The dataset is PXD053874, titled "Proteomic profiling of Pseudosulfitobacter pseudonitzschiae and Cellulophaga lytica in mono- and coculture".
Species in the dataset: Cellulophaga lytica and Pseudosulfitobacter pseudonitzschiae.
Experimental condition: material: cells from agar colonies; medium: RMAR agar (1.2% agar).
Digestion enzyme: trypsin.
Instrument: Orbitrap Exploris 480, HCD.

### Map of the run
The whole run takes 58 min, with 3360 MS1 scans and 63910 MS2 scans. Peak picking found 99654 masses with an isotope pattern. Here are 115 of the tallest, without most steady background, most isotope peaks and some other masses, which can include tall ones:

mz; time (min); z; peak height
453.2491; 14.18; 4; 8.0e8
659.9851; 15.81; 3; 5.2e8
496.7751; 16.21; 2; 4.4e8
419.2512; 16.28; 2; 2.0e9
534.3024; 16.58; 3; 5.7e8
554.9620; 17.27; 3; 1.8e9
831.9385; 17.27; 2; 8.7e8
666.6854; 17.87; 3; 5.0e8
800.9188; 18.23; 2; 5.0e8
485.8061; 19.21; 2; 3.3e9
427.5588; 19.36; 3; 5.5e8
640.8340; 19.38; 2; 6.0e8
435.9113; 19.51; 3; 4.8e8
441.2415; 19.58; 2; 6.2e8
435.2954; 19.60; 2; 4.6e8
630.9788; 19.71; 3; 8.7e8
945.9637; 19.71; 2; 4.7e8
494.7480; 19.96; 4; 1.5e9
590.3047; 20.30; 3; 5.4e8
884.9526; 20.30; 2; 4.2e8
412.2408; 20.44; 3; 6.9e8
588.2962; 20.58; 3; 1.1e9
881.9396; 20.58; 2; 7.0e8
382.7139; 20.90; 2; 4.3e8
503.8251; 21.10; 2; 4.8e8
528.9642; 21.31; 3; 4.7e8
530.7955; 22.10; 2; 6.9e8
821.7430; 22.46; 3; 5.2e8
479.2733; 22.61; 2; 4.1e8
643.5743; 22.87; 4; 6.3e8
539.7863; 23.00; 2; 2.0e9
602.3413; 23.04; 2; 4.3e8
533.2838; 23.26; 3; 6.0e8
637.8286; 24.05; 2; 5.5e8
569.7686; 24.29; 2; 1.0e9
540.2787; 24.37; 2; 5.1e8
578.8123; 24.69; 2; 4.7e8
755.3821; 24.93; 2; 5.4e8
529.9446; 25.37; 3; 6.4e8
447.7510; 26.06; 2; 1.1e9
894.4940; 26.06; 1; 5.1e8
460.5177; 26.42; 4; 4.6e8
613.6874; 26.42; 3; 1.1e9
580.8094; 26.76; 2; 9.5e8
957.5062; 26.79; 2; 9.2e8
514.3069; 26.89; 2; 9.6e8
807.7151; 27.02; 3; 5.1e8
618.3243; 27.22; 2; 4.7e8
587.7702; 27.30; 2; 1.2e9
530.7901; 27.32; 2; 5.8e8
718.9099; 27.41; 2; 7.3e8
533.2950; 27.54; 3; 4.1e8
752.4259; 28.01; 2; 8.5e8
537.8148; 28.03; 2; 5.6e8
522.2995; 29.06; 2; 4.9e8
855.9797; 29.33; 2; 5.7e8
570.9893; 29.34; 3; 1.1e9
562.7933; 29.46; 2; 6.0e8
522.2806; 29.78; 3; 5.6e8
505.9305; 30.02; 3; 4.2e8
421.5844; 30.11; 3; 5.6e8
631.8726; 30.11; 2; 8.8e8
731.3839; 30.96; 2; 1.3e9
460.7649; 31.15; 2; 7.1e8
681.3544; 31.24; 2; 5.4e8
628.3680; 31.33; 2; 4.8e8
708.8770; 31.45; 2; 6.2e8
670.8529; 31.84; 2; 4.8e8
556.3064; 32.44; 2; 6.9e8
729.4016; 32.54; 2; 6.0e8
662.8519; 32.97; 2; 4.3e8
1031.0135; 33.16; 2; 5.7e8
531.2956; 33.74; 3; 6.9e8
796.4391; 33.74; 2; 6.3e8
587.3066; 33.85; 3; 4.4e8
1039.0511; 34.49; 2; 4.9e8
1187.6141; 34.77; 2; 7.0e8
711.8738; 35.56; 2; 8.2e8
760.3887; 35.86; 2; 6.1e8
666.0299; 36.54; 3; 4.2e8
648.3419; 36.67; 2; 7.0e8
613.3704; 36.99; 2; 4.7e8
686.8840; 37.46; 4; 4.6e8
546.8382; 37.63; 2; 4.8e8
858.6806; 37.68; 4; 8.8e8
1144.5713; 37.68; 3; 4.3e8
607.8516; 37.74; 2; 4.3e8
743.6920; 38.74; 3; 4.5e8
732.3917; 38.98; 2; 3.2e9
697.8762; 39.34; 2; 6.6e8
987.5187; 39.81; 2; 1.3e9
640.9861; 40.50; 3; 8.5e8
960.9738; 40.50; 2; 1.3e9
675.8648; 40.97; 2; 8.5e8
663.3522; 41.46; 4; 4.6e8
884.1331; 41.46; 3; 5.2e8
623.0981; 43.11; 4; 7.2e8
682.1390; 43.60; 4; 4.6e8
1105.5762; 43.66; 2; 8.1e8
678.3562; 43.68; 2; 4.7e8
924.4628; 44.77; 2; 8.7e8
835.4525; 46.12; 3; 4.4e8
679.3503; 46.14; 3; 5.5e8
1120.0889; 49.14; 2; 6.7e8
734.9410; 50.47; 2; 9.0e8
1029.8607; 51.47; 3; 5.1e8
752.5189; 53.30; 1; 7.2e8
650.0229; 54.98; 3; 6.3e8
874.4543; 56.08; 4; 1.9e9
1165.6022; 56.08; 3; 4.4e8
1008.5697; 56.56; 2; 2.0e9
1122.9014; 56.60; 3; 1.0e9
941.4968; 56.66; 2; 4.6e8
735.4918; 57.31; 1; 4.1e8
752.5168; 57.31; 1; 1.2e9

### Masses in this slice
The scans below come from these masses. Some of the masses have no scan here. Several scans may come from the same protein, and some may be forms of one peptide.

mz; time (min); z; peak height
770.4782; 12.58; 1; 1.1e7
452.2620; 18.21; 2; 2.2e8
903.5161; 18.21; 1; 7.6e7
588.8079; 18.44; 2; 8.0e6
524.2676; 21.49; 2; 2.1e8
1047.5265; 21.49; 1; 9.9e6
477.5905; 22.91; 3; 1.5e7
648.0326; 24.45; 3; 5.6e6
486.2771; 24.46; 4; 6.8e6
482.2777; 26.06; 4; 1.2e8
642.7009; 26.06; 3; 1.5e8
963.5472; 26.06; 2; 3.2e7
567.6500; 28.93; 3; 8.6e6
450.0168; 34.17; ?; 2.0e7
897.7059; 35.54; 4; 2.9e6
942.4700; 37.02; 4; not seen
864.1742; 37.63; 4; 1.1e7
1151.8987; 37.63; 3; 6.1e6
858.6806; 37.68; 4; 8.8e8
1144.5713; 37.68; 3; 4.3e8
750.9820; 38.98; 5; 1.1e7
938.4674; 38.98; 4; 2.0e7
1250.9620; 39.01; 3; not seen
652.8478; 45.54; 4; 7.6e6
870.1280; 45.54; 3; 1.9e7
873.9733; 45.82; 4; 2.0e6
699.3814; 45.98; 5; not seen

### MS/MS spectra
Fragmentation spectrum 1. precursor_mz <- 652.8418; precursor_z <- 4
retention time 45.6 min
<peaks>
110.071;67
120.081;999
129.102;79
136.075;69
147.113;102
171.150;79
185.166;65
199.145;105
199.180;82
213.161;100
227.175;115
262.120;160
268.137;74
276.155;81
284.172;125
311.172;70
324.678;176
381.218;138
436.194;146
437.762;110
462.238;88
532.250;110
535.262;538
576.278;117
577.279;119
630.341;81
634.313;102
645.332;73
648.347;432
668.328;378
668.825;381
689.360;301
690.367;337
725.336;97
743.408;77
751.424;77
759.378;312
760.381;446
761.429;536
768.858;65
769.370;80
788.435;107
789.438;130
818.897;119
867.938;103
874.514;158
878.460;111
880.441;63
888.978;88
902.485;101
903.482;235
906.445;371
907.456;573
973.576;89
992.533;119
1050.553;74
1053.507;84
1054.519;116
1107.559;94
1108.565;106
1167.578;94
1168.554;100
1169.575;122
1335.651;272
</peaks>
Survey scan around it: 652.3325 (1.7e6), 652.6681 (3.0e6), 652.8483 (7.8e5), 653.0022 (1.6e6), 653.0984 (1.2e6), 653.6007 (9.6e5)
Assignments:
147.113: y1+
284.172: y2+
992.533: y8+
1107.559: y9+
1335.651: y11+
668.328: y11++
725.336: y12++
768.858: y13++
867.938: y15++
436.194: b4+
535.262: b5+
268.137: b5++
648.347: b6+
324.678: b6++
761.429: b7+
381.218: b7++
874.514: b8+
437.762: b8++
973.576: b9+
751.424: b14++
129.102: y1-H2O+
630.341: b6-H2O+
743.408: b7-H2O+
311.172: int(PNV)
110.071: Imm-H
136.075: Imm-Y
668.825: y11++ isotope
1108.565: y9+ isotope
Suggested sequence: HSPNVILIVVSNPMDTMTYLVHK [very likely]
Source protein: Malate dehydrogenase (mdh, F0RGC3)

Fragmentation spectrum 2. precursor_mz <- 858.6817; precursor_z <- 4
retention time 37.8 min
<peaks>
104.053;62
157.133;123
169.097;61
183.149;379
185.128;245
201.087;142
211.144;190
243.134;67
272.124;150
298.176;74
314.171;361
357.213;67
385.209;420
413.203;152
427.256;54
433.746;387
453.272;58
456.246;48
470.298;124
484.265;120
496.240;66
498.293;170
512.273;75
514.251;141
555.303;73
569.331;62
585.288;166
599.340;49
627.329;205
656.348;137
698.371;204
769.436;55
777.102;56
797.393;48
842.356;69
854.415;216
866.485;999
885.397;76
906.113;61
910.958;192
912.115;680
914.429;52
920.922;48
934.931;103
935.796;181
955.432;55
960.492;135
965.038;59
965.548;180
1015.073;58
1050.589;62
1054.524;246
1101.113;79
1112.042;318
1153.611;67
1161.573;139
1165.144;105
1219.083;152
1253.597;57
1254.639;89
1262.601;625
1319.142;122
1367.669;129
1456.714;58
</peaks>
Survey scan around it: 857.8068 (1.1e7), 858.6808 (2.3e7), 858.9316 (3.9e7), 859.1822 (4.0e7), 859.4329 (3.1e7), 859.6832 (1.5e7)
Assignments:
484.265: y4+
555.303: y5+
656.348: y6+
769.436: y7+
866.485: y8+
433.746: y8++
965.548: y9+
1153.611: y11+
1456.714: y14+
797.393: y15++
854.415: y17++
910.958: y18++
960.492: y19++
1054.524: y21++
1112.042: y22++
1161.573: y23++
1219.083: y24++
1262.601: y25++
1319.142: y26++
1367.669: y27++
912.115: y27+++
935.796: y28+++
185.128: b2+
314.171: b3+
385.209: b4+
498.293: b5+
627.329: b6+
698.371: b7+
1253.597: y25-H2O++
157.133: a2+
357.213: a4+
470.298: a5+
599.340: a6+
169.097: int(AP)
183.149: int(PI-CO)
201.087: int(AE)
211.144: int(PI)
243.134: int(LE)
272.124: int(AEA)
298.176: int(PIS)
413.203: int(PISD)
512.273: int(PISDV)
104.053: Imm-M
Suggested sequence: LAEALEAPISDVDGMVIGGHSDTGMVPLTAHATR [near certain]
Source protein: Malate dehydrogenase (mdh, F0RGC3)

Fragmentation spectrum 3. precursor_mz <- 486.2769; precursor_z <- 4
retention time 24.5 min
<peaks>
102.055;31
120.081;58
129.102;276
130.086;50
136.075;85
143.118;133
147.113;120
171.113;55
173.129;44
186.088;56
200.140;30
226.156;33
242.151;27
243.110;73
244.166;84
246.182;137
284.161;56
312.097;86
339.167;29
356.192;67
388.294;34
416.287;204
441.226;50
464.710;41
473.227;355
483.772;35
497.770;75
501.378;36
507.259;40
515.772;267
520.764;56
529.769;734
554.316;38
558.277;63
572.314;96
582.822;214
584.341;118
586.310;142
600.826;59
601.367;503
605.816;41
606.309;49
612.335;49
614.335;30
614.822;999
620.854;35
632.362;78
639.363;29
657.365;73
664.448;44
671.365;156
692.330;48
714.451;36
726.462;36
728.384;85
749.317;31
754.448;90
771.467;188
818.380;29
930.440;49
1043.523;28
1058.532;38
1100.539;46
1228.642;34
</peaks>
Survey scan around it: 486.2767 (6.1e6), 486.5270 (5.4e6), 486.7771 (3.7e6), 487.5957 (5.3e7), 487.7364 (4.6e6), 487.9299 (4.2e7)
Assignments:
147.113: y1+
246.182: y2+
416.287: y4+
244.166: y5++
601.367: y6+
714.451: y7+
771.467: y8+
226.156: b2+
473.227: b8++
1058.532: b9+
529.769: b9++
586.310: b10++
1228.642: b11+
614.822: b11++
671.365: b12++
728.384: b13++
129.102: y1-H2O+
130.086: y1-NH3+
584.341: y6-NH3+
754.448: y8-NH3+
464.710: b8-NH3++
520.764: b9-H2O++
605.816: b11-H2O++
606.309: b11-NH3++
143.118: int(IG-CO)
171.113: int(IG)
186.088: int(NA)
242.151: int(AGI)
243.110: int(NAG)
356.192: int(GINA)
102.055: Imm-E
Suggested sequence: KPGM[Oxidation]TREELIGINAGIVK [near certain]
Source protein: Malate dehydrogenase (mdh, F0RGC3)

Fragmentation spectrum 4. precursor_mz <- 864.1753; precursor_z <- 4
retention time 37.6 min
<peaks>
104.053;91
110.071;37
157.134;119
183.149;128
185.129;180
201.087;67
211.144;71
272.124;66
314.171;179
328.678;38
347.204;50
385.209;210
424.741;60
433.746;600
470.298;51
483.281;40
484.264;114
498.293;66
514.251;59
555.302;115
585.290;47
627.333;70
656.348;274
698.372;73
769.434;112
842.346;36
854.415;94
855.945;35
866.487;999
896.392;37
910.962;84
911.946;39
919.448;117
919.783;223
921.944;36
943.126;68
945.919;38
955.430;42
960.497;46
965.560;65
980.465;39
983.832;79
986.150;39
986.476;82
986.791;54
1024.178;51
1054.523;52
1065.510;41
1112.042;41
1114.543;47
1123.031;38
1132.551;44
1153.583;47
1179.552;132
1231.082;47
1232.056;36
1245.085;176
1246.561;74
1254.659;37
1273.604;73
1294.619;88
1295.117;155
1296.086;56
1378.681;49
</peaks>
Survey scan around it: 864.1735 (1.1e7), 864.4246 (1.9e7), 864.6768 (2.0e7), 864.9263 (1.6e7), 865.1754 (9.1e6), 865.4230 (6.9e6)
Relative to scan 2, the neutral mass is about 21.97 Da heavier. Recurring here: that scan's y7+, y8+, y8++, y9+, y17++, y18++, y19++ and y21++. Moved by the same mass, divided by the ion's charge: that scan's y22++ to 1123.031, y25++ to 1273.604, y27+++ to 919.448, y28+++ to 943.126.
Assignments:
347.204: y3+
484.264: y4+
555.302: y5+
656.348: y6+
328.678: y6++
769.434: y7+
866.487: y8+
433.746: y8++
965.560: y9+
483.281: y9++
1254.659: y12+
854.415: y17++
910.962: y18++
960.497: y19++
1054.523: y21++
1123.031: y22++
1273.604: y25++
919.448: y27+++
943.126: y28+++
986.150: y29+++
185.129: b2+
314.171: b3+
385.209: b4+
498.293: b5+
627.333: b6+
698.372: b7+
1179.552: b24++
1245.085: b25++
1294.619: b26++
424.741: y8-H2O++
157.134: a2+
470.298: a5+
183.149: int(PI-CO)
201.087: int(AE)
211.144: int(PI)
272.124: int(AEA)
104.053: Imm-M
110.071: Imm-H
919.783: y27+++ isotope
986.476: y29+++ isotope
1295.117: b26++ isotope
Suggested sequence: LAEALEAPISDVDGMVIGGHSDTGMVPLTAHATR with a sodium ion in place of a proton (+21.982 Da) (unlocalised) [very likely]
Source protein: Malate dehydrogenase (mdh, F0RGC3)

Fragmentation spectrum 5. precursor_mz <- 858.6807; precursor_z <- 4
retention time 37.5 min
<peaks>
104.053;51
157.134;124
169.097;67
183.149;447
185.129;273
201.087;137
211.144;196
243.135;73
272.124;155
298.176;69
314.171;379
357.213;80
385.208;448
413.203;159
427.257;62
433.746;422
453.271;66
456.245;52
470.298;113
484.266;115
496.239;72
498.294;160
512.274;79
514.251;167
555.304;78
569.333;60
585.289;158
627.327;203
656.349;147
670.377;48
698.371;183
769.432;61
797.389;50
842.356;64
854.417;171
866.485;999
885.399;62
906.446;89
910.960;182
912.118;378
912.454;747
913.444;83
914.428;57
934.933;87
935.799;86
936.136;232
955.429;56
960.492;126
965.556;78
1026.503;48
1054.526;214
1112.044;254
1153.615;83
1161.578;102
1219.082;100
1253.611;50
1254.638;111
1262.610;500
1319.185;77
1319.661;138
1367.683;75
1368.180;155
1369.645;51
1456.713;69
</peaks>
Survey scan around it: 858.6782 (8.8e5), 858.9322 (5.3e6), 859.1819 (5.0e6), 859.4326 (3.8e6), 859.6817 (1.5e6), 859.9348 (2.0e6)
The same precursor as scan 2 and at about the same time. Shared peaks include scan 2's y21++, y22++, y23++, y24++, y25++, y27++, y27+++ and y28+++.
Assignments:
484.266: y4+
555.304: y5+
656.349: y6+
769.432: y7+
866.485: y8+
433.746: y8++
965.556: y9+
1153.615: y11+
1456.713: y14+
797.389: y15++
854.417: y17++
910.960: y18++
960.492: y19++
1054.526: y21++
1112.044: y22++
1161.578: y23++
1219.082: y24++
1262.610: y25++
1367.683: y27++
912.118: y27+++
935.799: y28+++
185.129: b2+
314.171: b3+
385.208: b4+
498.294: b5+
627.327: b6+
698.371: b7+
1253.611: y25-H2O++
157.134: a2+
357.213: a4+
470.298: a5+
670.377: a7+
169.097: int(AP)
183.149: int(PI-CO)
201.087: int(AE)
211.144: int(PI)
243.135: int(LE)
272.124: int(AEA)
298.176: int(PIS)
413.203: int(PISD)
512.274: int(PISDV)
104.053: Imm-M
912.454: y27+++ isotope
936.136: y28+++ isotope
1368.180: y27++ isotope
Suggested sequence: LAEALEAPISDVDGMVIGGHSDTGMVPLTAHATR [near certain]
Source protein: Malate dehydrogenase (mdh, F0RGC3)

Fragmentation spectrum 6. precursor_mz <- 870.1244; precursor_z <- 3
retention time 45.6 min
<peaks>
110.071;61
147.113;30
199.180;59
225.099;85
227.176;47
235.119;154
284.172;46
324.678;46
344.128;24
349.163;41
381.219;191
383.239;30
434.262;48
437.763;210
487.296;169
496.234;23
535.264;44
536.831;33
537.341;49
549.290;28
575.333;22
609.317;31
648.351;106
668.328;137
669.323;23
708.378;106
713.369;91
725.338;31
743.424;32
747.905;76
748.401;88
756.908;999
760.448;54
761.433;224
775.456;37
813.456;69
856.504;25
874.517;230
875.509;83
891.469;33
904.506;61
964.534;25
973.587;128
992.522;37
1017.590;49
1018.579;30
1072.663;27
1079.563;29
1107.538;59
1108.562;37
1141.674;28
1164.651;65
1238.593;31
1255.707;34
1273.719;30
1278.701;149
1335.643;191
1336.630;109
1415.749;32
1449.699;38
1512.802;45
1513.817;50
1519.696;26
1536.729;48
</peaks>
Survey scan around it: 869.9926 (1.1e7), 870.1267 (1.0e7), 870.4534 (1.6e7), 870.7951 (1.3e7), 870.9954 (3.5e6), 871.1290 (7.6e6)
Same neutral mass as scan 1, at another charge and at about the same time. Recurring here: scan 1's b9+, y1+, y2+, y8+, y9+, y11+, y11++ and y12++.
Assignments:
147.113: y1+
284.172: y2+
383.239: y3+
891.469: y7+
992.522: y8+
1107.538: y9+
1238.593: y10+
1335.643: y11+
668.328: y11++
1449.699: y12+
725.338: y12++
1536.729: y13+
225.099: b2+
535.264: b5+
648.351: b6+
324.678: b6++
761.433: b7+
381.219: b7++
874.517: b8+
437.763: b8++
973.587: b9+
487.296: b9++
1072.663: b10+
536.831: b10++
1273.719: b12+
1519.696: y13-NH3+
743.424: b7-H2O+
856.504: b8-H2O+
1141.674: b11-H2O+
1255.707: b12-H2O+
199.180: int(IL-CO)
227.176: int(IL)
344.128: int(PMD)
537.341: int(PNVIL)
110.071: Imm-H
Suggested sequence: HSPNVILIVVSNPMDTMTYLVHK [near certain]
Source protein: Malate dehydrogenase (mdh, F0RGC3)

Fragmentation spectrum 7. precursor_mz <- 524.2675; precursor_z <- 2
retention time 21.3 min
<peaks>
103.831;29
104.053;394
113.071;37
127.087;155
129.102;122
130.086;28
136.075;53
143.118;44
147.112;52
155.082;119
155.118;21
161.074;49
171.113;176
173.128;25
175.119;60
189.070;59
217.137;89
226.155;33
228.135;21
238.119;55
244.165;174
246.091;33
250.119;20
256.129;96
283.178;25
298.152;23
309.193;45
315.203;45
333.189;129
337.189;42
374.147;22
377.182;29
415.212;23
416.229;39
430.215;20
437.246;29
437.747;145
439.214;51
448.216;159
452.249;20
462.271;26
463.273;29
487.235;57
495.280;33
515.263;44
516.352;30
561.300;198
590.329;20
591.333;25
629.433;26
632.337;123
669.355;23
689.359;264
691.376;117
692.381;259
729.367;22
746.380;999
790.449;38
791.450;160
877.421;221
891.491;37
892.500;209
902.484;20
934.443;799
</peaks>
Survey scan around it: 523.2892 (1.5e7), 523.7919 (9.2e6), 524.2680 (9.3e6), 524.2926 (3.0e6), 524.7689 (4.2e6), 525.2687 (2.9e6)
Assignments:
175.119: y1+
333.189: y3+
448.216: y4+
561.300: y5+
632.337: y6+
689.359: y7+
746.380: y8+
877.421: y9+
439.214: y9++
934.443: y10+
171.113: b2+
487.235: b6+
143.118: a2+
515.263: p-H2O++
161.074: int(GM-CO)
189.070: int(GM)
246.091: int(GMG)
104.053: Imm-M
Suggested sequence: IGMGGALDSAR [near certain]
Source protein: Malate dehydrogenase (mdh, F0RGC3)

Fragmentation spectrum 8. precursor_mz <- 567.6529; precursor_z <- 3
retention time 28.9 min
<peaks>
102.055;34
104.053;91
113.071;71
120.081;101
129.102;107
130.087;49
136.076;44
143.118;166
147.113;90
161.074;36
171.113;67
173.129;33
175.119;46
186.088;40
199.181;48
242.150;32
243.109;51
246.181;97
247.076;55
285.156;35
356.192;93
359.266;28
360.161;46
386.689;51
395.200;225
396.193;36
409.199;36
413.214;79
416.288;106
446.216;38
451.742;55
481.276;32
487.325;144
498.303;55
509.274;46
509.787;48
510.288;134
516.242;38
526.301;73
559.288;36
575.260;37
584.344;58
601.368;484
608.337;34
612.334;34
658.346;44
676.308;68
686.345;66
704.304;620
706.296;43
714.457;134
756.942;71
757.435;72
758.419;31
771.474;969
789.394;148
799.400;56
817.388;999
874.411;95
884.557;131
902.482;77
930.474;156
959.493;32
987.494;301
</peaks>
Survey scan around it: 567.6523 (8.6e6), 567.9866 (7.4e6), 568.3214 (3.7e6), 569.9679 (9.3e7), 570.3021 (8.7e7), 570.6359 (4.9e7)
Against scan 3, the neutral mass is about 241.14 Da lighter. Recurring here: that scan's y1+, y2+, y4+, y6+, y7+ and y8+. Shifted by that mass, divided by the ion's charge: that scan's b9+ to 817.388 (b7+ here), b9++ to 409.199 (b7++ here), b11+ to 987.494 (b9+ here).
Assignments:
147.113: y1+
246.181: y2+
359.266: y3+
416.288: y4+
487.325: y5+
601.368: y6+
714.457: y7+
771.474: y8+
884.557: y9+
756.942: y14++
446.216: b4+
575.260: b5+
704.304: b6+
817.388: b7+
409.199: b7++
930.474: b8+
987.494: b9+
129.102: y1-H2O+
130.087: y1-NH3+
584.344: y6-NH3+
161.074: a2+
676.308: a6+
789.394: a7+
902.482: a8+
143.118: int(IG-CO)
171.113: int(IG)
186.088: int(NA)
242.150: int(AGI)
243.109: int(NAG)
285.156: int(GIN)
356.192: int(GINA)
516.242: int(TREE)
102.055: Imm-E
104.053: Imm-M
Suggested sequence: GMTREELIGINAGIVK [near certain]
Source protein: Malate dehydrogenase (mdh, F0RGC3)

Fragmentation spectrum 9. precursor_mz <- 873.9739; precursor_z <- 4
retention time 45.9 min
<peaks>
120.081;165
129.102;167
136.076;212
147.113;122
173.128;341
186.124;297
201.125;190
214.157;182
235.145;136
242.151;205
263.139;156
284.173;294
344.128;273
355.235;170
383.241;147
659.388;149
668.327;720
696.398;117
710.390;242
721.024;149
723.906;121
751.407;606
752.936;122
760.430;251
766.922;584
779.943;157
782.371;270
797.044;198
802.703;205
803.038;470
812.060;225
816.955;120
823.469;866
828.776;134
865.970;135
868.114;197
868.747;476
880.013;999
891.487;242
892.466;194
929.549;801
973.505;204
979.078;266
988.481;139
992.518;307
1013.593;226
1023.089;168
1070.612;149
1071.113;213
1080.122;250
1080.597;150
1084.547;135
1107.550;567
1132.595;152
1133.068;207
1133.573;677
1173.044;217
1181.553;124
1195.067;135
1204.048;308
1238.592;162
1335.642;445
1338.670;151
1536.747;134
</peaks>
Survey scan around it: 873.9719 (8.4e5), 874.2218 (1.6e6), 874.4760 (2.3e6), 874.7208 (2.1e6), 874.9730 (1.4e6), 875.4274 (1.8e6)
Against scan 6, this peptide measures about 884.52 Da heavier. Recurring here: that scan's y2+, y3+, y7+, y8+, y9+, y10+, y11+ and y11++. Moved by the same mass, divided by the ion's charge: that scan's b6++ to 766.922 (b14++ here), b7++ to 823.469 (b15++ here), b8++ to 880.013 (b16++ here), b9++ to 929.549 (b17++ here), b10++ to 979.078 (b18++ here).
Assignments:
147.113: y1+
284.173: y2+
383.241: y3+
659.388: y5+
760.430: y6+
891.487: y7+
992.518: y8+
1107.550: y9+
1238.592: y10+
1335.642: y11+
668.327: y11++
201.125: b2+
710.390: b13++
766.922: b14++
823.469: b15++
880.013: b16++
929.549: b17++
979.078: b18++
129.102: y1-H2O+
1013.593: b19-H2O++
1070.612: b20-H2O++
1071.113: b20-NH3++
173.128: a2+
344.128: int(PMD)
136.076: Imm-Y
Suggested sequence: TVSENLIKHSPNVILIVVSNPMDTMTYLVHK [near certain]
Source protein: Malate dehydrogenase (mdh, F0RGC3)

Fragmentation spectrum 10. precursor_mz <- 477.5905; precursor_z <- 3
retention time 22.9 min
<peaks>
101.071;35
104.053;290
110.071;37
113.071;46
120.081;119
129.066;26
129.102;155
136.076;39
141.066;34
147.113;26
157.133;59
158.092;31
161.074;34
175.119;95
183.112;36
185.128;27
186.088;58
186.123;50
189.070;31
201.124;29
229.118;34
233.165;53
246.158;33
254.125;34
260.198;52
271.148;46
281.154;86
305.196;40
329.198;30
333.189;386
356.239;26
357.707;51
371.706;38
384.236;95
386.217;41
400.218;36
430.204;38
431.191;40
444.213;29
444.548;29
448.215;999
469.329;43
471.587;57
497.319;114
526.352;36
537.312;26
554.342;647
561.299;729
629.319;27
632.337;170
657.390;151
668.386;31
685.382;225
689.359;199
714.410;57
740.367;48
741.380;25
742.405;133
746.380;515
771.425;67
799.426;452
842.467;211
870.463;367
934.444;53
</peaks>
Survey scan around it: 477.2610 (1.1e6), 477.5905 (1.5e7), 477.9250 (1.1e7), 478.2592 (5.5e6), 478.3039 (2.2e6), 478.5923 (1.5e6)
Relative to scan 7, the neutral mass is about 383.23 Da heavier. Shared peaks include scan 7's y1+, y3+, y4+, y5+, y6+, y7+, y8+ and y10+. Moved by the same mass: that scan's b2+ to 554.342 (b5+ here), b6+ to 870.463 (b9+ here).
Assignments:
175.119: y1+
246.158: y2+
333.189: y3+
448.215: y4+
561.299: y5+
281.154: y5++
632.337: y6+
689.359: y7+
746.380: y8+
934.444: y10+
271.148: b2+
384.236: b3+
497.319: b4+
554.342: b5+
685.382: b6+
742.405: b7+
371.706: b7++
799.426: b8+
400.218: b8++
870.463: b9+
158.092: y1-NH3+
430.204: y4-H2O+
431.191: y4-NH3+
254.125: b2-NH3+
537.312: b5-NH3+
356.239: a3+
657.390: a6+
714.410: a7+
771.425: a8+
842.467: a9+
471.587: p-H2O+++
101.071: int(GA-CO)
129.066: int(GA)
157.133: int(AL-CO)
161.074: int(GM-CO)
185.128: int(AL)
186.088: int(GGA)
189.070: int(GM)
201.124: int(LD-CO)
229.118: int(LD)
104.053: Imm-M
Suggested sequence: NRIIGMGGALDSAR [near certain]
Source protein: Malate dehydrogenase (mdh, F0RGC3)

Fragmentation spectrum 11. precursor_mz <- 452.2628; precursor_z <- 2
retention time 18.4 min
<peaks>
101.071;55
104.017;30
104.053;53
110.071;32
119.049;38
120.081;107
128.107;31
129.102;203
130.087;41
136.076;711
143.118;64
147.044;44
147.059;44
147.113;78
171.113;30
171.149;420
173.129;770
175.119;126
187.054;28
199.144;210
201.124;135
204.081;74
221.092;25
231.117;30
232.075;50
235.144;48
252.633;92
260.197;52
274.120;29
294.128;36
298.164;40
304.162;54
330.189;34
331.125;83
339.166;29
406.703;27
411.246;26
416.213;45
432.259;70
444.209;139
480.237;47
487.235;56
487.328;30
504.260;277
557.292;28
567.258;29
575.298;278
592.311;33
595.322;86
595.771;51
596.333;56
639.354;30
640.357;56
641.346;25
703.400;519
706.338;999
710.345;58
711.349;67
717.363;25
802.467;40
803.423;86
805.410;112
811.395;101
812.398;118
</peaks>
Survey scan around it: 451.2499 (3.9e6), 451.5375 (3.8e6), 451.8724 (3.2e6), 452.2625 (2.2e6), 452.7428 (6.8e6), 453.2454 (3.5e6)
Assignments:
147.113: y1+
260.197: y2+
487.328: y4+
703.400: y6+
802.467: y7+
201.124: b2+
129.102: y1-H2O+
130.087: y1-NH3+
173.129: a2+
331.125: int(SEN)
444.209: int(SENL)
Suggested sequence: TVSENLIK [near certain]
Source protein: Malate dehydrogenase (mdh, F0RGC3)
Probable co-eluting peptide: VVMAPMTR (2+), giving y1+ 175.119, b2+ 199.144, y4+ 504.260, y5+ 575.298, y6+ 706.338, y7+ 805.410

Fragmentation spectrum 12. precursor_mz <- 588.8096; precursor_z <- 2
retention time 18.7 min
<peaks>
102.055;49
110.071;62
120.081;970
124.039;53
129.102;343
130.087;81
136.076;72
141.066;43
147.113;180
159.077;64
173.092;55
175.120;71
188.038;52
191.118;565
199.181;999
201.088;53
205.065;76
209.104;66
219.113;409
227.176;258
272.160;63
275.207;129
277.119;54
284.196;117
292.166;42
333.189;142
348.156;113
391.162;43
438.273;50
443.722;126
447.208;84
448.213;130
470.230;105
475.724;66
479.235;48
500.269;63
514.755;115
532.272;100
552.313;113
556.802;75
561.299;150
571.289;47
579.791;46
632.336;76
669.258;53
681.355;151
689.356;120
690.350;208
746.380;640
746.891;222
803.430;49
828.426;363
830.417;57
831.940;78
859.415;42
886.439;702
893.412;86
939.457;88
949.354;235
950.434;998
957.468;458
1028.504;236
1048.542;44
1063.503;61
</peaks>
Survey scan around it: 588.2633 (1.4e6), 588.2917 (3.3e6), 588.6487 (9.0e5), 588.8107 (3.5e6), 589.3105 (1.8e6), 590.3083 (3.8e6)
Compared with scan 7, this peptide measures about 129.08 Da heavier. The peaks in common include that scan's y1+, y3+, y4+, y5+, y6+, y7+ and y8+.
Assignments:
175.120: y1+
333.189: y3+
448.213: y4+
561.299: y5+
632.336: y6+
689.356: y7+
746.380: y8+
893.412: y9+
447.208: y9++
950.434: y10+
475.724: y10++
227.176: b2+
284.196: b3+
886.439: y10-CH4SO+
443.722: y10-CH4SO++
552.313: b7-CH4SO+
199.181: a2+
556.802: p-CH4SO++
579.791: p-H2O++
Suggested sequence: IIGM[Oxidation]GGALDSAR [near certain]
Source protein: Malate dehydrogenase (mdh, F0RGC3)

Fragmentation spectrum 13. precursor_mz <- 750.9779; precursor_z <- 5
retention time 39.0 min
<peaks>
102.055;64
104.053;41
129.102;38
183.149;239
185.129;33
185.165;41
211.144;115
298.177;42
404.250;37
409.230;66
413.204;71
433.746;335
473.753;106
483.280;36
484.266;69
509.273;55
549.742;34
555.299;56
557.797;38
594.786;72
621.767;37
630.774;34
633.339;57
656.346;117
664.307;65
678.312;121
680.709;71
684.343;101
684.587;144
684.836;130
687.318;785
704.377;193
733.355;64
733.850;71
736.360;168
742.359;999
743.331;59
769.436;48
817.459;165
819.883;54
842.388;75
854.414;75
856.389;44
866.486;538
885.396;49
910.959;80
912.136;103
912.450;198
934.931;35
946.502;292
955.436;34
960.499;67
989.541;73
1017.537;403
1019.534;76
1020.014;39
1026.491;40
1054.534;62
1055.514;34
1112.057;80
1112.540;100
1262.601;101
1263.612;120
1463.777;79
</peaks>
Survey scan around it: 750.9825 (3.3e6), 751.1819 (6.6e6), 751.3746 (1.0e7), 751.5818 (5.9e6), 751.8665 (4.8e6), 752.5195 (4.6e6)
Compared with scan 2, this peptide measures about 319.16 Da heavier. Shared peaks include scan 2's y8+, y8++, y17++, y18++, y19++, y21++, y22++ and y25++. Moved by the same mass: scan 2's b3+ to 633.339 (b5+ here), b4+ to 704.377 (b6+ here), b5+ to 817.459 (b7+ here), b6+ to 946.502 (b8+ here), b7+ to 1017.537 (b9+ here).
Assignments:
484.266: y4+
555.299: y5+
656.346: y6+
769.436: y7+
866.486: y8+
433.746: y8++
483.280: y9++
854.414: y17++
910.959: y18++
960.499: y19++
684.343: y20+++
1054.534: y21++
1112.057: y22++
1262.601: y25++
633.339: b5+
704.377: b6+
817.459: b7+
409.230: b7++
946.502: b8+
473.753: b8++
1017.537: b9+
509.273: b9++
557.797: b10++
989.541: a9+
183.149: int(PI-CO)
185.129: int(LA)
211.144: int(PI)
298.177: int(PIS)
413.204: int(PISD)
102.055: Imm-E
104.053: Imm-M
Suggested sequence: YRLAEALEAPISDVDGMVIGGHSDTGMVPLTAHATR [near certain]
Source protein: Malate dehydrogenase (mdh, F0RGC3)

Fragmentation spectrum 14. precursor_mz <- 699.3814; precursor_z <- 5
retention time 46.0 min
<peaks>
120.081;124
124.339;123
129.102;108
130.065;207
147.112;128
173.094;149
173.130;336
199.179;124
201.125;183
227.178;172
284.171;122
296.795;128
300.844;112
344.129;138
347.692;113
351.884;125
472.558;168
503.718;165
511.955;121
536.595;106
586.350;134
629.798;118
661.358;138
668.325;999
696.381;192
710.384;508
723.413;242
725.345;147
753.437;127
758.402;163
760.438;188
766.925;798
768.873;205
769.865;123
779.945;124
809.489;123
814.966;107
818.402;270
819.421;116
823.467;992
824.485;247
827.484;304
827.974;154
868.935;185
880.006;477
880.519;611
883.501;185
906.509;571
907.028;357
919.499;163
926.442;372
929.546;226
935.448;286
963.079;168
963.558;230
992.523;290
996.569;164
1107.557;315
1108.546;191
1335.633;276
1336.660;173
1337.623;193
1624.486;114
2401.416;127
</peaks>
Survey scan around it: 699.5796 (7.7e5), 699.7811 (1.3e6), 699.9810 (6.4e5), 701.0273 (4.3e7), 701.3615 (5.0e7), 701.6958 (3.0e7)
Same neutral mass as scan 9, at another charge and at about the same time. The peaks in common include scan 9's b17++, y1+, y2+, y6+, y8+, y9+, y11+ and y11++.
Assignments:
147.112: y1+
284.171: y2+
760.438: y6+
992.523: y8+
1107.557: y9+
1335.633: y11+
668.325: y11++
725.345: y12++
768.873: y13++
818.402: y14++
201.125: b2+
710.384: b13++
766.925: b14++
823.467: b15++
880.006: b16++
929.546: b17++
129.102: y1-H2O+
758.402: b14-NH3++
814.966: b15-NH3++
173.130: a2+
344.129: int(PMD)
Suggested sequence: TVSENLIKHSPNVILIVVSNPMDTMTYLVHK [very likely]
Source protein: Malate dehydrogenase (mdh, F0RGC3)

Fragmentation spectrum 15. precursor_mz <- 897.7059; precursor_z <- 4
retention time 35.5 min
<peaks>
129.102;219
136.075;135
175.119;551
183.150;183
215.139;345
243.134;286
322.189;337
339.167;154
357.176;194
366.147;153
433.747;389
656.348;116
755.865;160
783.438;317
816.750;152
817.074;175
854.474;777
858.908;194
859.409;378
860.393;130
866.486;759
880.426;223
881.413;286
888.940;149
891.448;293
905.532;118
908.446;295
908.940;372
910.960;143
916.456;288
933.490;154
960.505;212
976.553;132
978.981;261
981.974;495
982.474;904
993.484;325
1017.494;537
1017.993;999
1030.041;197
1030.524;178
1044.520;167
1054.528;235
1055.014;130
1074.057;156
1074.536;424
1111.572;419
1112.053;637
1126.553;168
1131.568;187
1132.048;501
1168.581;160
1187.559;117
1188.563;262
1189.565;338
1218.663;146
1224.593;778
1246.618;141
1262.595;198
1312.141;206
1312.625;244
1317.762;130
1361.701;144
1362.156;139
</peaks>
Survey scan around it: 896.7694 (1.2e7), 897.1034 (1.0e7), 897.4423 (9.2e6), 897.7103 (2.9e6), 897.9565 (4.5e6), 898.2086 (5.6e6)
Against scan 2, the neutral mass is about 156.10 Da heavier. The peaks in common include scan 2's y6+, y8+, y8++, y18++, y19++, y21++, y22++ and y25++. Shifted by that mass: that scan's b6+ to 783.438 (b7+ here), b7+ to 854.474 (b8+ here).
Assignments:
175.119: y1+
656.348: y6+
866.486: y8+
433.747: y8++
910.960: y18++
960.505: y19++
1054.528: y21++
1112.053: y22++
1262.595: y25++
783.438: b7+
854.474: b8+
1246.618: b25++
1312.141: b26++
1017.494: y20-NH3++
1017.993: y20-NH3++ isotope
Suggested sequence: RLAEALEAPISDVDGMVIGGHSDTGMVPLTAHATR [very likely]
Source protein: Malate dehydrogenase (mdh, F0RGC3)

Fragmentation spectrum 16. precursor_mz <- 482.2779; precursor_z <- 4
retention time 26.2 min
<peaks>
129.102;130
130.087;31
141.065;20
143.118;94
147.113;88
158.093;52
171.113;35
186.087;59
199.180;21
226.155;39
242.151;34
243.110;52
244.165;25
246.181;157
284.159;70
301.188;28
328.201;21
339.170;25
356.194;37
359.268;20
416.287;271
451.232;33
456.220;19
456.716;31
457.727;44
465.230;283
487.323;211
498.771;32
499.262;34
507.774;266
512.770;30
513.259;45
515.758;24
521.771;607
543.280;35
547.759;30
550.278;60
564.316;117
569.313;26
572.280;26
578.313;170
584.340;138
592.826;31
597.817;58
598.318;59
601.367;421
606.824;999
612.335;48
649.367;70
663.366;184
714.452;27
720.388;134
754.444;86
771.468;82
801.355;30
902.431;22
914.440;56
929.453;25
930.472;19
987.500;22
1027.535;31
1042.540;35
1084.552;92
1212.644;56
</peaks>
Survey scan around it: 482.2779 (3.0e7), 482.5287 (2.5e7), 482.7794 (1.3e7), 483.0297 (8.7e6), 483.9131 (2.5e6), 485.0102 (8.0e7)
Against scan 3, this peptide measures about 16.00 Da lighter. Shared peaks include scan 3's b2+, y1+, y2+, y4+, y5++, y6+, y7+ and y8+. Moved by the same mass, divided by the ion's charge: that scan's b8++ to 465.230, b9+ to 1042.540, b9++ to 521.771, b10++ to 578.313, b11+ to 1212.644.
Assignments:
147.113: y1+
246.181: y2+
359.268: y3+
416.287: y4+
487.323: y5+
244.165: y5++
601.367: y6+
301.188: y6++
714.452: y7+
771.468: y8+
226.155: b2+
929.453: b8+
465.230: b8++
1042.540: b9+
521.771: b9++
578.313: b10++
1212.644: b11+
606.824: b11++
663.366: b12++
720.388: b13++
129.102: y1-H2O+
130.087: y1-NH3+
584.340: y6-NH3+
754.444: y8-NH3+
456.220: b8-H2O++
456.716: b8-NH3++
512.770: b9-H2O++
513.259: b9-NH3++
569.313: b10-H2O++
597.817: b11-H2O++
143.118: int(IG-CO)
158.093: int(NA-CO)
171.113: int(IG)
186.087: int(NA)
242.151: int(AGI)
243.110: int(NAG)
356.194: int(GINA)
598.318: b11-H2O++ isotope
Suggested sequence: KPGMTREELIGINAGIVK [near certain]
Source protein: Malate dehydrogenase (mdh, F0RGC3)

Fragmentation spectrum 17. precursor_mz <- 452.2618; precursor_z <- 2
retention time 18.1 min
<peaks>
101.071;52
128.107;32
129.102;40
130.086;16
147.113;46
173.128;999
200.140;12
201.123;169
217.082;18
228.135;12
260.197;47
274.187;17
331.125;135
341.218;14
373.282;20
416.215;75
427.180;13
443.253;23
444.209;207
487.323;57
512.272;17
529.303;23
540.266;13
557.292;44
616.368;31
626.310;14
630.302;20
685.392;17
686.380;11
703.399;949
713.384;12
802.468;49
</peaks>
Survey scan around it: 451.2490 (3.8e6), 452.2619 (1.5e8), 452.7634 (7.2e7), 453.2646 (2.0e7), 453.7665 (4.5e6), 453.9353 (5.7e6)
The same precursor as scan 11 and at about the same time. Shared peaks include scan 11's b2+, y1+, y2+, y4+, y6+ and y7+.
Assignments:
147.113: y1+
260.197: y2+
373.282: y3+
487.323: y4+
616.368: y5+
703.399: y6+
802.468: y7+
201.123: b2+
129.102: y1-H2O+
130.086: y1-NH3+
685.392: y6-H2O+
626.310: b6-H2O+
173.128: a2+
443.253: p-H2O++
200.140: int(NL-CO)
217.082: int(SE)
228.135: int(NL)
331.125: int(SEN)
341.218: int(NLI)
444.209: int(SENL)
Suggested sequence: TVSENLIK [near certain]
Source protein: Malate dehydrogenase (mdh, F0RGC3)

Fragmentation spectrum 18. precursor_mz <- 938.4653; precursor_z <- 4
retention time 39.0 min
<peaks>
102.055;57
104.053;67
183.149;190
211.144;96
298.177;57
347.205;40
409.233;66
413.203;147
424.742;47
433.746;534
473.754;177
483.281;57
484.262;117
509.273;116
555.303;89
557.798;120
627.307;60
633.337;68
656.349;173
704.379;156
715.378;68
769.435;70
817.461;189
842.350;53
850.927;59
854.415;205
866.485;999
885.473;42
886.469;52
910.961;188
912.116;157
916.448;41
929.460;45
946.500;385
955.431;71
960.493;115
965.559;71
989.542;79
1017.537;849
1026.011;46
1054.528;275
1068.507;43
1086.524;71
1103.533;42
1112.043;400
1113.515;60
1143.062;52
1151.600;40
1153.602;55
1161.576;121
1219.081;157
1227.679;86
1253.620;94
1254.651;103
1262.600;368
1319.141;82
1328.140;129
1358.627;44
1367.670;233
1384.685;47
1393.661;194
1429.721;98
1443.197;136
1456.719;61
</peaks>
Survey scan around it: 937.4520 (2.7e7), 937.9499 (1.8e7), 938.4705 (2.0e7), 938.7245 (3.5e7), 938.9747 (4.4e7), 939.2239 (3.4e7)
Same neutral mass as scan 13, in a different charge state and at about the same time. The peaks in common include that scan's y8++, y9++, y17++, y18++, y19++, y21++, y22++ and y25++.
Assignments:
347.205: y3+
484.262: y4+
555.303: y5+
656.349: y6+
769.435: y7+
866.485: y8+
433.746: y8++
965.559: y9+
483.281: y9++
1153.602: y11+
1254.651: y12+
1456.719: y14+
854.415: y17++
910.961: y18++
960.493: y19++
1026.011: y20++
1054.528: y21++
1112.043: y22++
1161.576: y23++
1219.081: y24++
1262.600: y25++
1319.141: y26++
1367.670: y27++
912.116: y27+++
633.337: b5+
704.379: b6+
817.461: b7+
409.233: b7++
946.500: b8+
473.754: b8++
1017.537: b9+
509.273: b9++
557.798: b10++
1227.679: b11+
1429.721: b13+
715.378: b13++
850.927: b16++
916.448: b17++
1328.140: b26++
1393.661: b27++
1443.197: b28++
424.742: y8-H2O++
1103.533: y22-NH3++
989.542: a9+
183.149: int(PI-CO)
211.144: int(PI)
298.177: int(PIS)
413.203: int(PISD)
102.055: Imm-E
104.053: Imm-M
Suggested sequence: YRLAEALEAPISDVDGMVIGGHSDTGMVPLTAHATR [very likely]
Source protein: Malate dehydrogenase (mdh, F0RGC3)

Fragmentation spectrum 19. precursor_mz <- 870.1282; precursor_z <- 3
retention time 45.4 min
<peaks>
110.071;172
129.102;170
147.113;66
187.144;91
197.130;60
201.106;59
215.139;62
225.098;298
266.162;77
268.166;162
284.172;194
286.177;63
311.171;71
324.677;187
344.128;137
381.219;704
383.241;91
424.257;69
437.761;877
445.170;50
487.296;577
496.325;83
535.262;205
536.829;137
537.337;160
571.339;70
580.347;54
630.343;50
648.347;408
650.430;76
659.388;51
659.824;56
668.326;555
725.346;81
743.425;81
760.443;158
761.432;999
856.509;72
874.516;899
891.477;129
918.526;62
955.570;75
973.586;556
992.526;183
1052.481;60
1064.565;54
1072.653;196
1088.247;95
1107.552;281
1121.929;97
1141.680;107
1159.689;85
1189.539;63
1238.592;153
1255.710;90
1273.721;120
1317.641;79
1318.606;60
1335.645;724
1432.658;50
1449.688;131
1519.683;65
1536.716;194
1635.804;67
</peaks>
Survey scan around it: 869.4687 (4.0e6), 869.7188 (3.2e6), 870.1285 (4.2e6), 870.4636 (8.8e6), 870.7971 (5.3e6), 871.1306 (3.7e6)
The same precursor as scan 6 and at about the same time. The peaks in common include that scan's y8+, y9+, y10+, y11+, y11++, y12+, y12++ and y13+.
Assignments:
147.113: y1+
284.172: y2+
383.241: y3+
496.325: y4+
659.388: y5+
760.443: y6+
891.477: y7+
992.526: y8+
1107.552: y9+
1238.592: y10+
1335.645: y11+
668.326: y11++
1449.688: y12+
725.346: y12++
1536.716: y13+
1635.804: y14+
225.098: b2+
535.262: b5+
648.347: b6+
324.677: b6++
761.432: b7+
381.219: b7++
874.516: b8+
437.761: b8++
973.586: b9+
487.296: b9++
1072.653: b10+
536.829: b10++
1159.689: b11+
580.347: b11++
1273.721: b12+
129.102: y1-H2O+
266.162: y2-H2O+
1317.641: y11-H2O+
1432.658: y12-NH3+
1519.683: y13-NH3+
630.343: b6-H2O+
743.425: b7-H2O+
856.509: b8-H2O+
955.570: b9-H2O+
1141.680: b11-H2O+
571.339: b11-H2O++
1255.710: b12-H2O+
268.166: int(VVS-H2O)
286.177: int(VVS)
311.171: int(PNV)
344.128: int(PMD)
424.257: int(PNVI)
537.337: int(PNVIL)
110.071: Imm-H
Suggested sequence: HSPNVILIVVSNPMDTMTYLVHK [near certain]
Source protein: Malate dehydrogenase (mdh, F0RGC3)

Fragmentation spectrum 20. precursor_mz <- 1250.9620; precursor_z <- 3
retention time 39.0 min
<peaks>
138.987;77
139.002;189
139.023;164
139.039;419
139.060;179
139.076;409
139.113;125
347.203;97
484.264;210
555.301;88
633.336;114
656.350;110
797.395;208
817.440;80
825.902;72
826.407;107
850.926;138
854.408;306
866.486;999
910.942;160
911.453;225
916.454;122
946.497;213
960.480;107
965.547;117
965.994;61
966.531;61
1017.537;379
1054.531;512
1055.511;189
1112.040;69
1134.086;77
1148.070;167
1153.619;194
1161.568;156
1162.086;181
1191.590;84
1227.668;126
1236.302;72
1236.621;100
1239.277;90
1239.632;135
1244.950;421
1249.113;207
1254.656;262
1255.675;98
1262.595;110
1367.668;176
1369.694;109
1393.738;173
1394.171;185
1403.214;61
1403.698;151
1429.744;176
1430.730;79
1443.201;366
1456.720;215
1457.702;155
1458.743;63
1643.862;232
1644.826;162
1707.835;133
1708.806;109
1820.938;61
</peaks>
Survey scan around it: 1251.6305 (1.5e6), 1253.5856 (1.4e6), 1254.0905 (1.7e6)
Same neutral mass as scan 13, in a different charge state and at about the same time. Recurring here: that scan's y6+, y8+, y17++, y18++, y19++, y21++, y22++ and y25++.
Assignments:
347.203: y3+
484.264: y4+
555.301: y5+
656.350: y6+
866.486: y8+
965.547: y9+
1153.619: y11+
1254.656: y12+
1369.694: y13+
1456.720: y14+
797.395: y15++
825.902: y16++
1707.835: y17+
854.408: y17++
1820.938: y18+
910.942: y18++
960.480: y19++
1054.531: y21++
1112.040: y22++
1161.568: y23++
1262.595: y25++
1367.668: y27++
1403.214: y28++
633.336: b5+
946.497: b8+
1017.537: b9+
1227.668: b11+
1429.744: b13+
850.926: b16++
916.454: b17++
965.994: b18++
1148.070: b22++
1191.590: b23++
1249.113: b24++
1443.201: b28++
1394.171: y28-H2O++
1244.950: p-H2O+++
826.407: y16++ isotope
Suggested sequence: YRLAEALEAPISDVDGMVIGGHSDTGMVPLTAHATR [near certain]
Source protein: Malate dehydrogenase (mdh, F0RGC3)

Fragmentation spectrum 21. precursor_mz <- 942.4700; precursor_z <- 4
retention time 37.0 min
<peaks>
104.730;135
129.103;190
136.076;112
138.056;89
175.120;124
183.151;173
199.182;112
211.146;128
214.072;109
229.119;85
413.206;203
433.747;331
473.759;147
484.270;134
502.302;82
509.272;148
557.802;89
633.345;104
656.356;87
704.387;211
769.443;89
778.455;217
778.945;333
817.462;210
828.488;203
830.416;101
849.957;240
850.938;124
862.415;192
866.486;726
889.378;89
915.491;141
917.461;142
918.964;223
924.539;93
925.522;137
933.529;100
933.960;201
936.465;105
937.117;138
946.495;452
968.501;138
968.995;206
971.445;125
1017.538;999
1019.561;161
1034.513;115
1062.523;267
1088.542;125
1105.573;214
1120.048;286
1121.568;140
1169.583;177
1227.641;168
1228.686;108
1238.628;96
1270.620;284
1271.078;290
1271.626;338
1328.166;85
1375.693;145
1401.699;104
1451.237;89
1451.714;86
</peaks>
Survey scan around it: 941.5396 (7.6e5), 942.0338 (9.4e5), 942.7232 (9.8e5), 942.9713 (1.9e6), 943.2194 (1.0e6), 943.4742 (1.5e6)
Compared with scan 20, this peptide measures about 15.99 Da heavier. Shared peaks include that scan's b5+, b8+, b9+, b16++, y4+, y6+ and y8+. Shifted by that mass, divided by the ion's charge: scan 20's y17++ to 862.415, y21++ to 1062.523, y22++ to 1120.048, y23++ to 1169.583.
Assignments:
175.120: y1+
484.270: y4+
656.356: y6+
769.443: y7+
866.486: y8+
433.747: y8++
862.415: y17++
918.964: y18++
968.501: y19++
1062.523: y21++
1120.048: y22++
1169.583: y23++
1270.620: y25++
1375.693: y27++
917.461: y27+++
1088.542: y32+++
633.345: b5+
704.387: b6+
817.462: b7+
946.495: b8+
473.759: b8++
1017.538: b9+
509.272: b9++
557.802: b10++
850.938: b16++
1328.166: b26++
1401.699: b27++
1451.237: b28++
183.151: int(PI-CO)
211.146: int(PI)
413.206: int(PISD)
136.076: Imm-Y
968.995: y19++ isotope
Suggested sequence: YRLAEALEAPISDVDGMVIGGHSDTGM[Oxidation]VPLTAHATR [near certain]
Source protein: Malate dehydrogenase (mdh, F0RGC3)

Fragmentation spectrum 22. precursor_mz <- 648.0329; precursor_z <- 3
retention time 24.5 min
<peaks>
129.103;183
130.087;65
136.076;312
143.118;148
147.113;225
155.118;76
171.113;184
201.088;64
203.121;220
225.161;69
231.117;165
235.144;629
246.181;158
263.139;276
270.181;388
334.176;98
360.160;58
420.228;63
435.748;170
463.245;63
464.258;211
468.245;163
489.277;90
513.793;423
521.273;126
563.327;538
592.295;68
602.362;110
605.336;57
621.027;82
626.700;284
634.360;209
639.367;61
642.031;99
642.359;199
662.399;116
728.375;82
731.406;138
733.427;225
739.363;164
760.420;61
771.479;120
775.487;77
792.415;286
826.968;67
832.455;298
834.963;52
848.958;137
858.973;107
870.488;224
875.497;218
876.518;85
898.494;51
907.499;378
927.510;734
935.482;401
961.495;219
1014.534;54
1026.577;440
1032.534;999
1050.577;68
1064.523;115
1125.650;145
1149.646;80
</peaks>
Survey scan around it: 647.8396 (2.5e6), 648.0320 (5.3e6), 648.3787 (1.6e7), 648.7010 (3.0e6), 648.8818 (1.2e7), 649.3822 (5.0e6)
Same neutral mass as scan 3, in a different charge state and at about the same time. Shared peaks include scan 3's y1+, y2+ and y8+.
Assignments:
147.113: y1+
246.181: y2+
771.479: y8+
858.973: y16++
907.499: y17++
605.336: y17+++
792.415: b15++
848.958: b16++
898.494: b17++
129.103: y1-H2O+
130.087: y1-NH3+
826.968: y16-CH4SO++
875.497: y17-CH4SO++
626.700: p-CH4SO+++
642.031: p-H2O+++
642.359: p-NH3+++
Suggested sequence: KPGM[Oxidation]TREELIGINAGIVK [very likely]
Source protein: Malate dehydrogenase (mdh, F0RGC3)
Probable co-eluting peptide: YVAETEINLSR (2+), giving b2+ 263.139, b3+ 334.176, y4+ 489.277, y5+ 602.362, y6+ 731.406, y7+ 832.455, y8+ 961.495, y9+ 1032.534

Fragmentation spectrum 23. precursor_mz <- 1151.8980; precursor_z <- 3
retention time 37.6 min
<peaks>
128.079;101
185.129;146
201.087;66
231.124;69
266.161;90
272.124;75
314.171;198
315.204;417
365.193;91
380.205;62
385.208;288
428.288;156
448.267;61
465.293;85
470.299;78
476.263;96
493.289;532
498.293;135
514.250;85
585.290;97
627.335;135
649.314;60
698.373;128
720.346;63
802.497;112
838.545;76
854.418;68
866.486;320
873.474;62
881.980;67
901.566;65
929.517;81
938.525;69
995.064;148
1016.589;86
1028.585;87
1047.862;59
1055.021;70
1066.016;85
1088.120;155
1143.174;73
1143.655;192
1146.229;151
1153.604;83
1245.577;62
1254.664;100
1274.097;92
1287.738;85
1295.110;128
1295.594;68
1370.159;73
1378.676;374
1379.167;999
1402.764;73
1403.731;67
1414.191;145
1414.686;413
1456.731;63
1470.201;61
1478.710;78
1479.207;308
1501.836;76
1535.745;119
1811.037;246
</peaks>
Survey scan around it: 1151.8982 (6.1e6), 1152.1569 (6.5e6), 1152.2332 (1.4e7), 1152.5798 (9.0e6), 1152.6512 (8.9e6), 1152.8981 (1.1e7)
Assignments:
866.486: y8+
1254.664: y12+
1456.731: y14+
854.418: y17++
1414.191: y28++
1478.710: y29++
185.129: b2+
314.171: b3+
385.208: b4+
498.293: b5+
627.335: b6+
698.373: b7+
720.346: y14-NH3++
1370.159: y27-NH3++
1470.201: y29-NH3++
470.299: a5+
1146.229: p-NH3+++
272.124: int(AEA)
365.193: int(IGGH)
1414.686: y28++ isotope
Suggested sequence: LAEALEAPISDVDGMVIGGHSDTGMVPLTAHATR with a sodium ion in place of a proton (+21.982 Da); the site is not settled [toss-up]
Source protein: Malate dehydrogenase (mdh, F0RGC3), if the peptide is right

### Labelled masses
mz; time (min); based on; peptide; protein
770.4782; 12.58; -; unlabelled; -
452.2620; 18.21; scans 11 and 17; TVSENLIK; mdh
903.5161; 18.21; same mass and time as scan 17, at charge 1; TVSENLIK; mdh
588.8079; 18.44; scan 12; IIGM[Oxidation]GGALDSAR; mdh
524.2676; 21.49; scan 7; IGMGGALDSAR; mdh
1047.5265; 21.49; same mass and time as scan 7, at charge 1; IGMGGALDSAR; mdh
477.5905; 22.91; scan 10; NRIIGMGGALDSAR; mdh
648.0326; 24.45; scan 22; KPGM[Oxidation]TREELIGINAGIVK; mdh
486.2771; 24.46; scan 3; KPGM[Oxidation]TREELIGINAGIVK; mdh
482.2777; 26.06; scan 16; KPGMTREELIGINAGIVK; mdh
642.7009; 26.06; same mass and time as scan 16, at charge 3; KPGMTREELIGINAGIVK; mdh
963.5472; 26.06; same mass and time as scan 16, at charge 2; KPGMTREELIGINAGIVK; mdh
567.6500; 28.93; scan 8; GMTREELIGINAGIVK; mdh
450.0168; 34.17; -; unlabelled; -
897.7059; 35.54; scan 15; RLAEALEAPISDVDGMVIGGHSDTGMVPLTAHATR; mdh
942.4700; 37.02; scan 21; YRLAEALEAPISDVDGMVIGGHSDTGM[Oxidation]VPLTAHATR; mdh
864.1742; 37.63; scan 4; LAEALEAPISDVDGMVIGGHSDTGMVPLTAHATR with a sodium ion in place of a proton (+21.982 Da); the site is not settled; mdh
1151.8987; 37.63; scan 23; LAEALEAPISDVDGMVIGGHSDTGMVPLTAHATR, carrying a sodium ion in place of a proton (+21.982 Da) at an undetermined site (only a guess); mdh, if the peptide is right
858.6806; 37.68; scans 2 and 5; LAEALEAPISDVDGMVIGGHSDTGMVPLTAHATR; mdh
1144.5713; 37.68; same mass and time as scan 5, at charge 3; LAEALEAPISDVDGMVIGGHSDTGMVPLTAHATR; mdh
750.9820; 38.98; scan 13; YRLAEALEAPISDVDGMVIGGHSDTGMVPLTAHATR; mdh
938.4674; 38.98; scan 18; YRLAEALEAPISDVDGMVIGGHSDTGMVPLTAHATR; mdh
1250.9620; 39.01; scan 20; YRLAEALEAPISDVDGMVIGGHSDTGMVPLTAHATR; mdh
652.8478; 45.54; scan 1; HSPNVILIVVSNPMDTMTYLVHK; mdh
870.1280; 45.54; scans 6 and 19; HSPNVILIVVSNPMDTMTYLVHK; mdh
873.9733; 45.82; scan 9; TVSENLIKHSPNVILIVVSNPMDTMTYLVHK; mdh
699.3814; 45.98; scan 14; TVSENLIKHSPNVILIVVSNPMDTMTYLVHK; mdh

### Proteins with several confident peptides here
- Scans 1, 2, 3, 4, 5, 6, 7, 8, 9, 10, 11, 12, 13, 14, 15, 16, 17, 18, 19, 20, 21 and 22: 11 peptides of Malate dehydrogenase (mdh, F0RGC3). These scans cover residues 83-131, 138-151 and 154-189 of its 308 residues. Scan 23 may belong here too.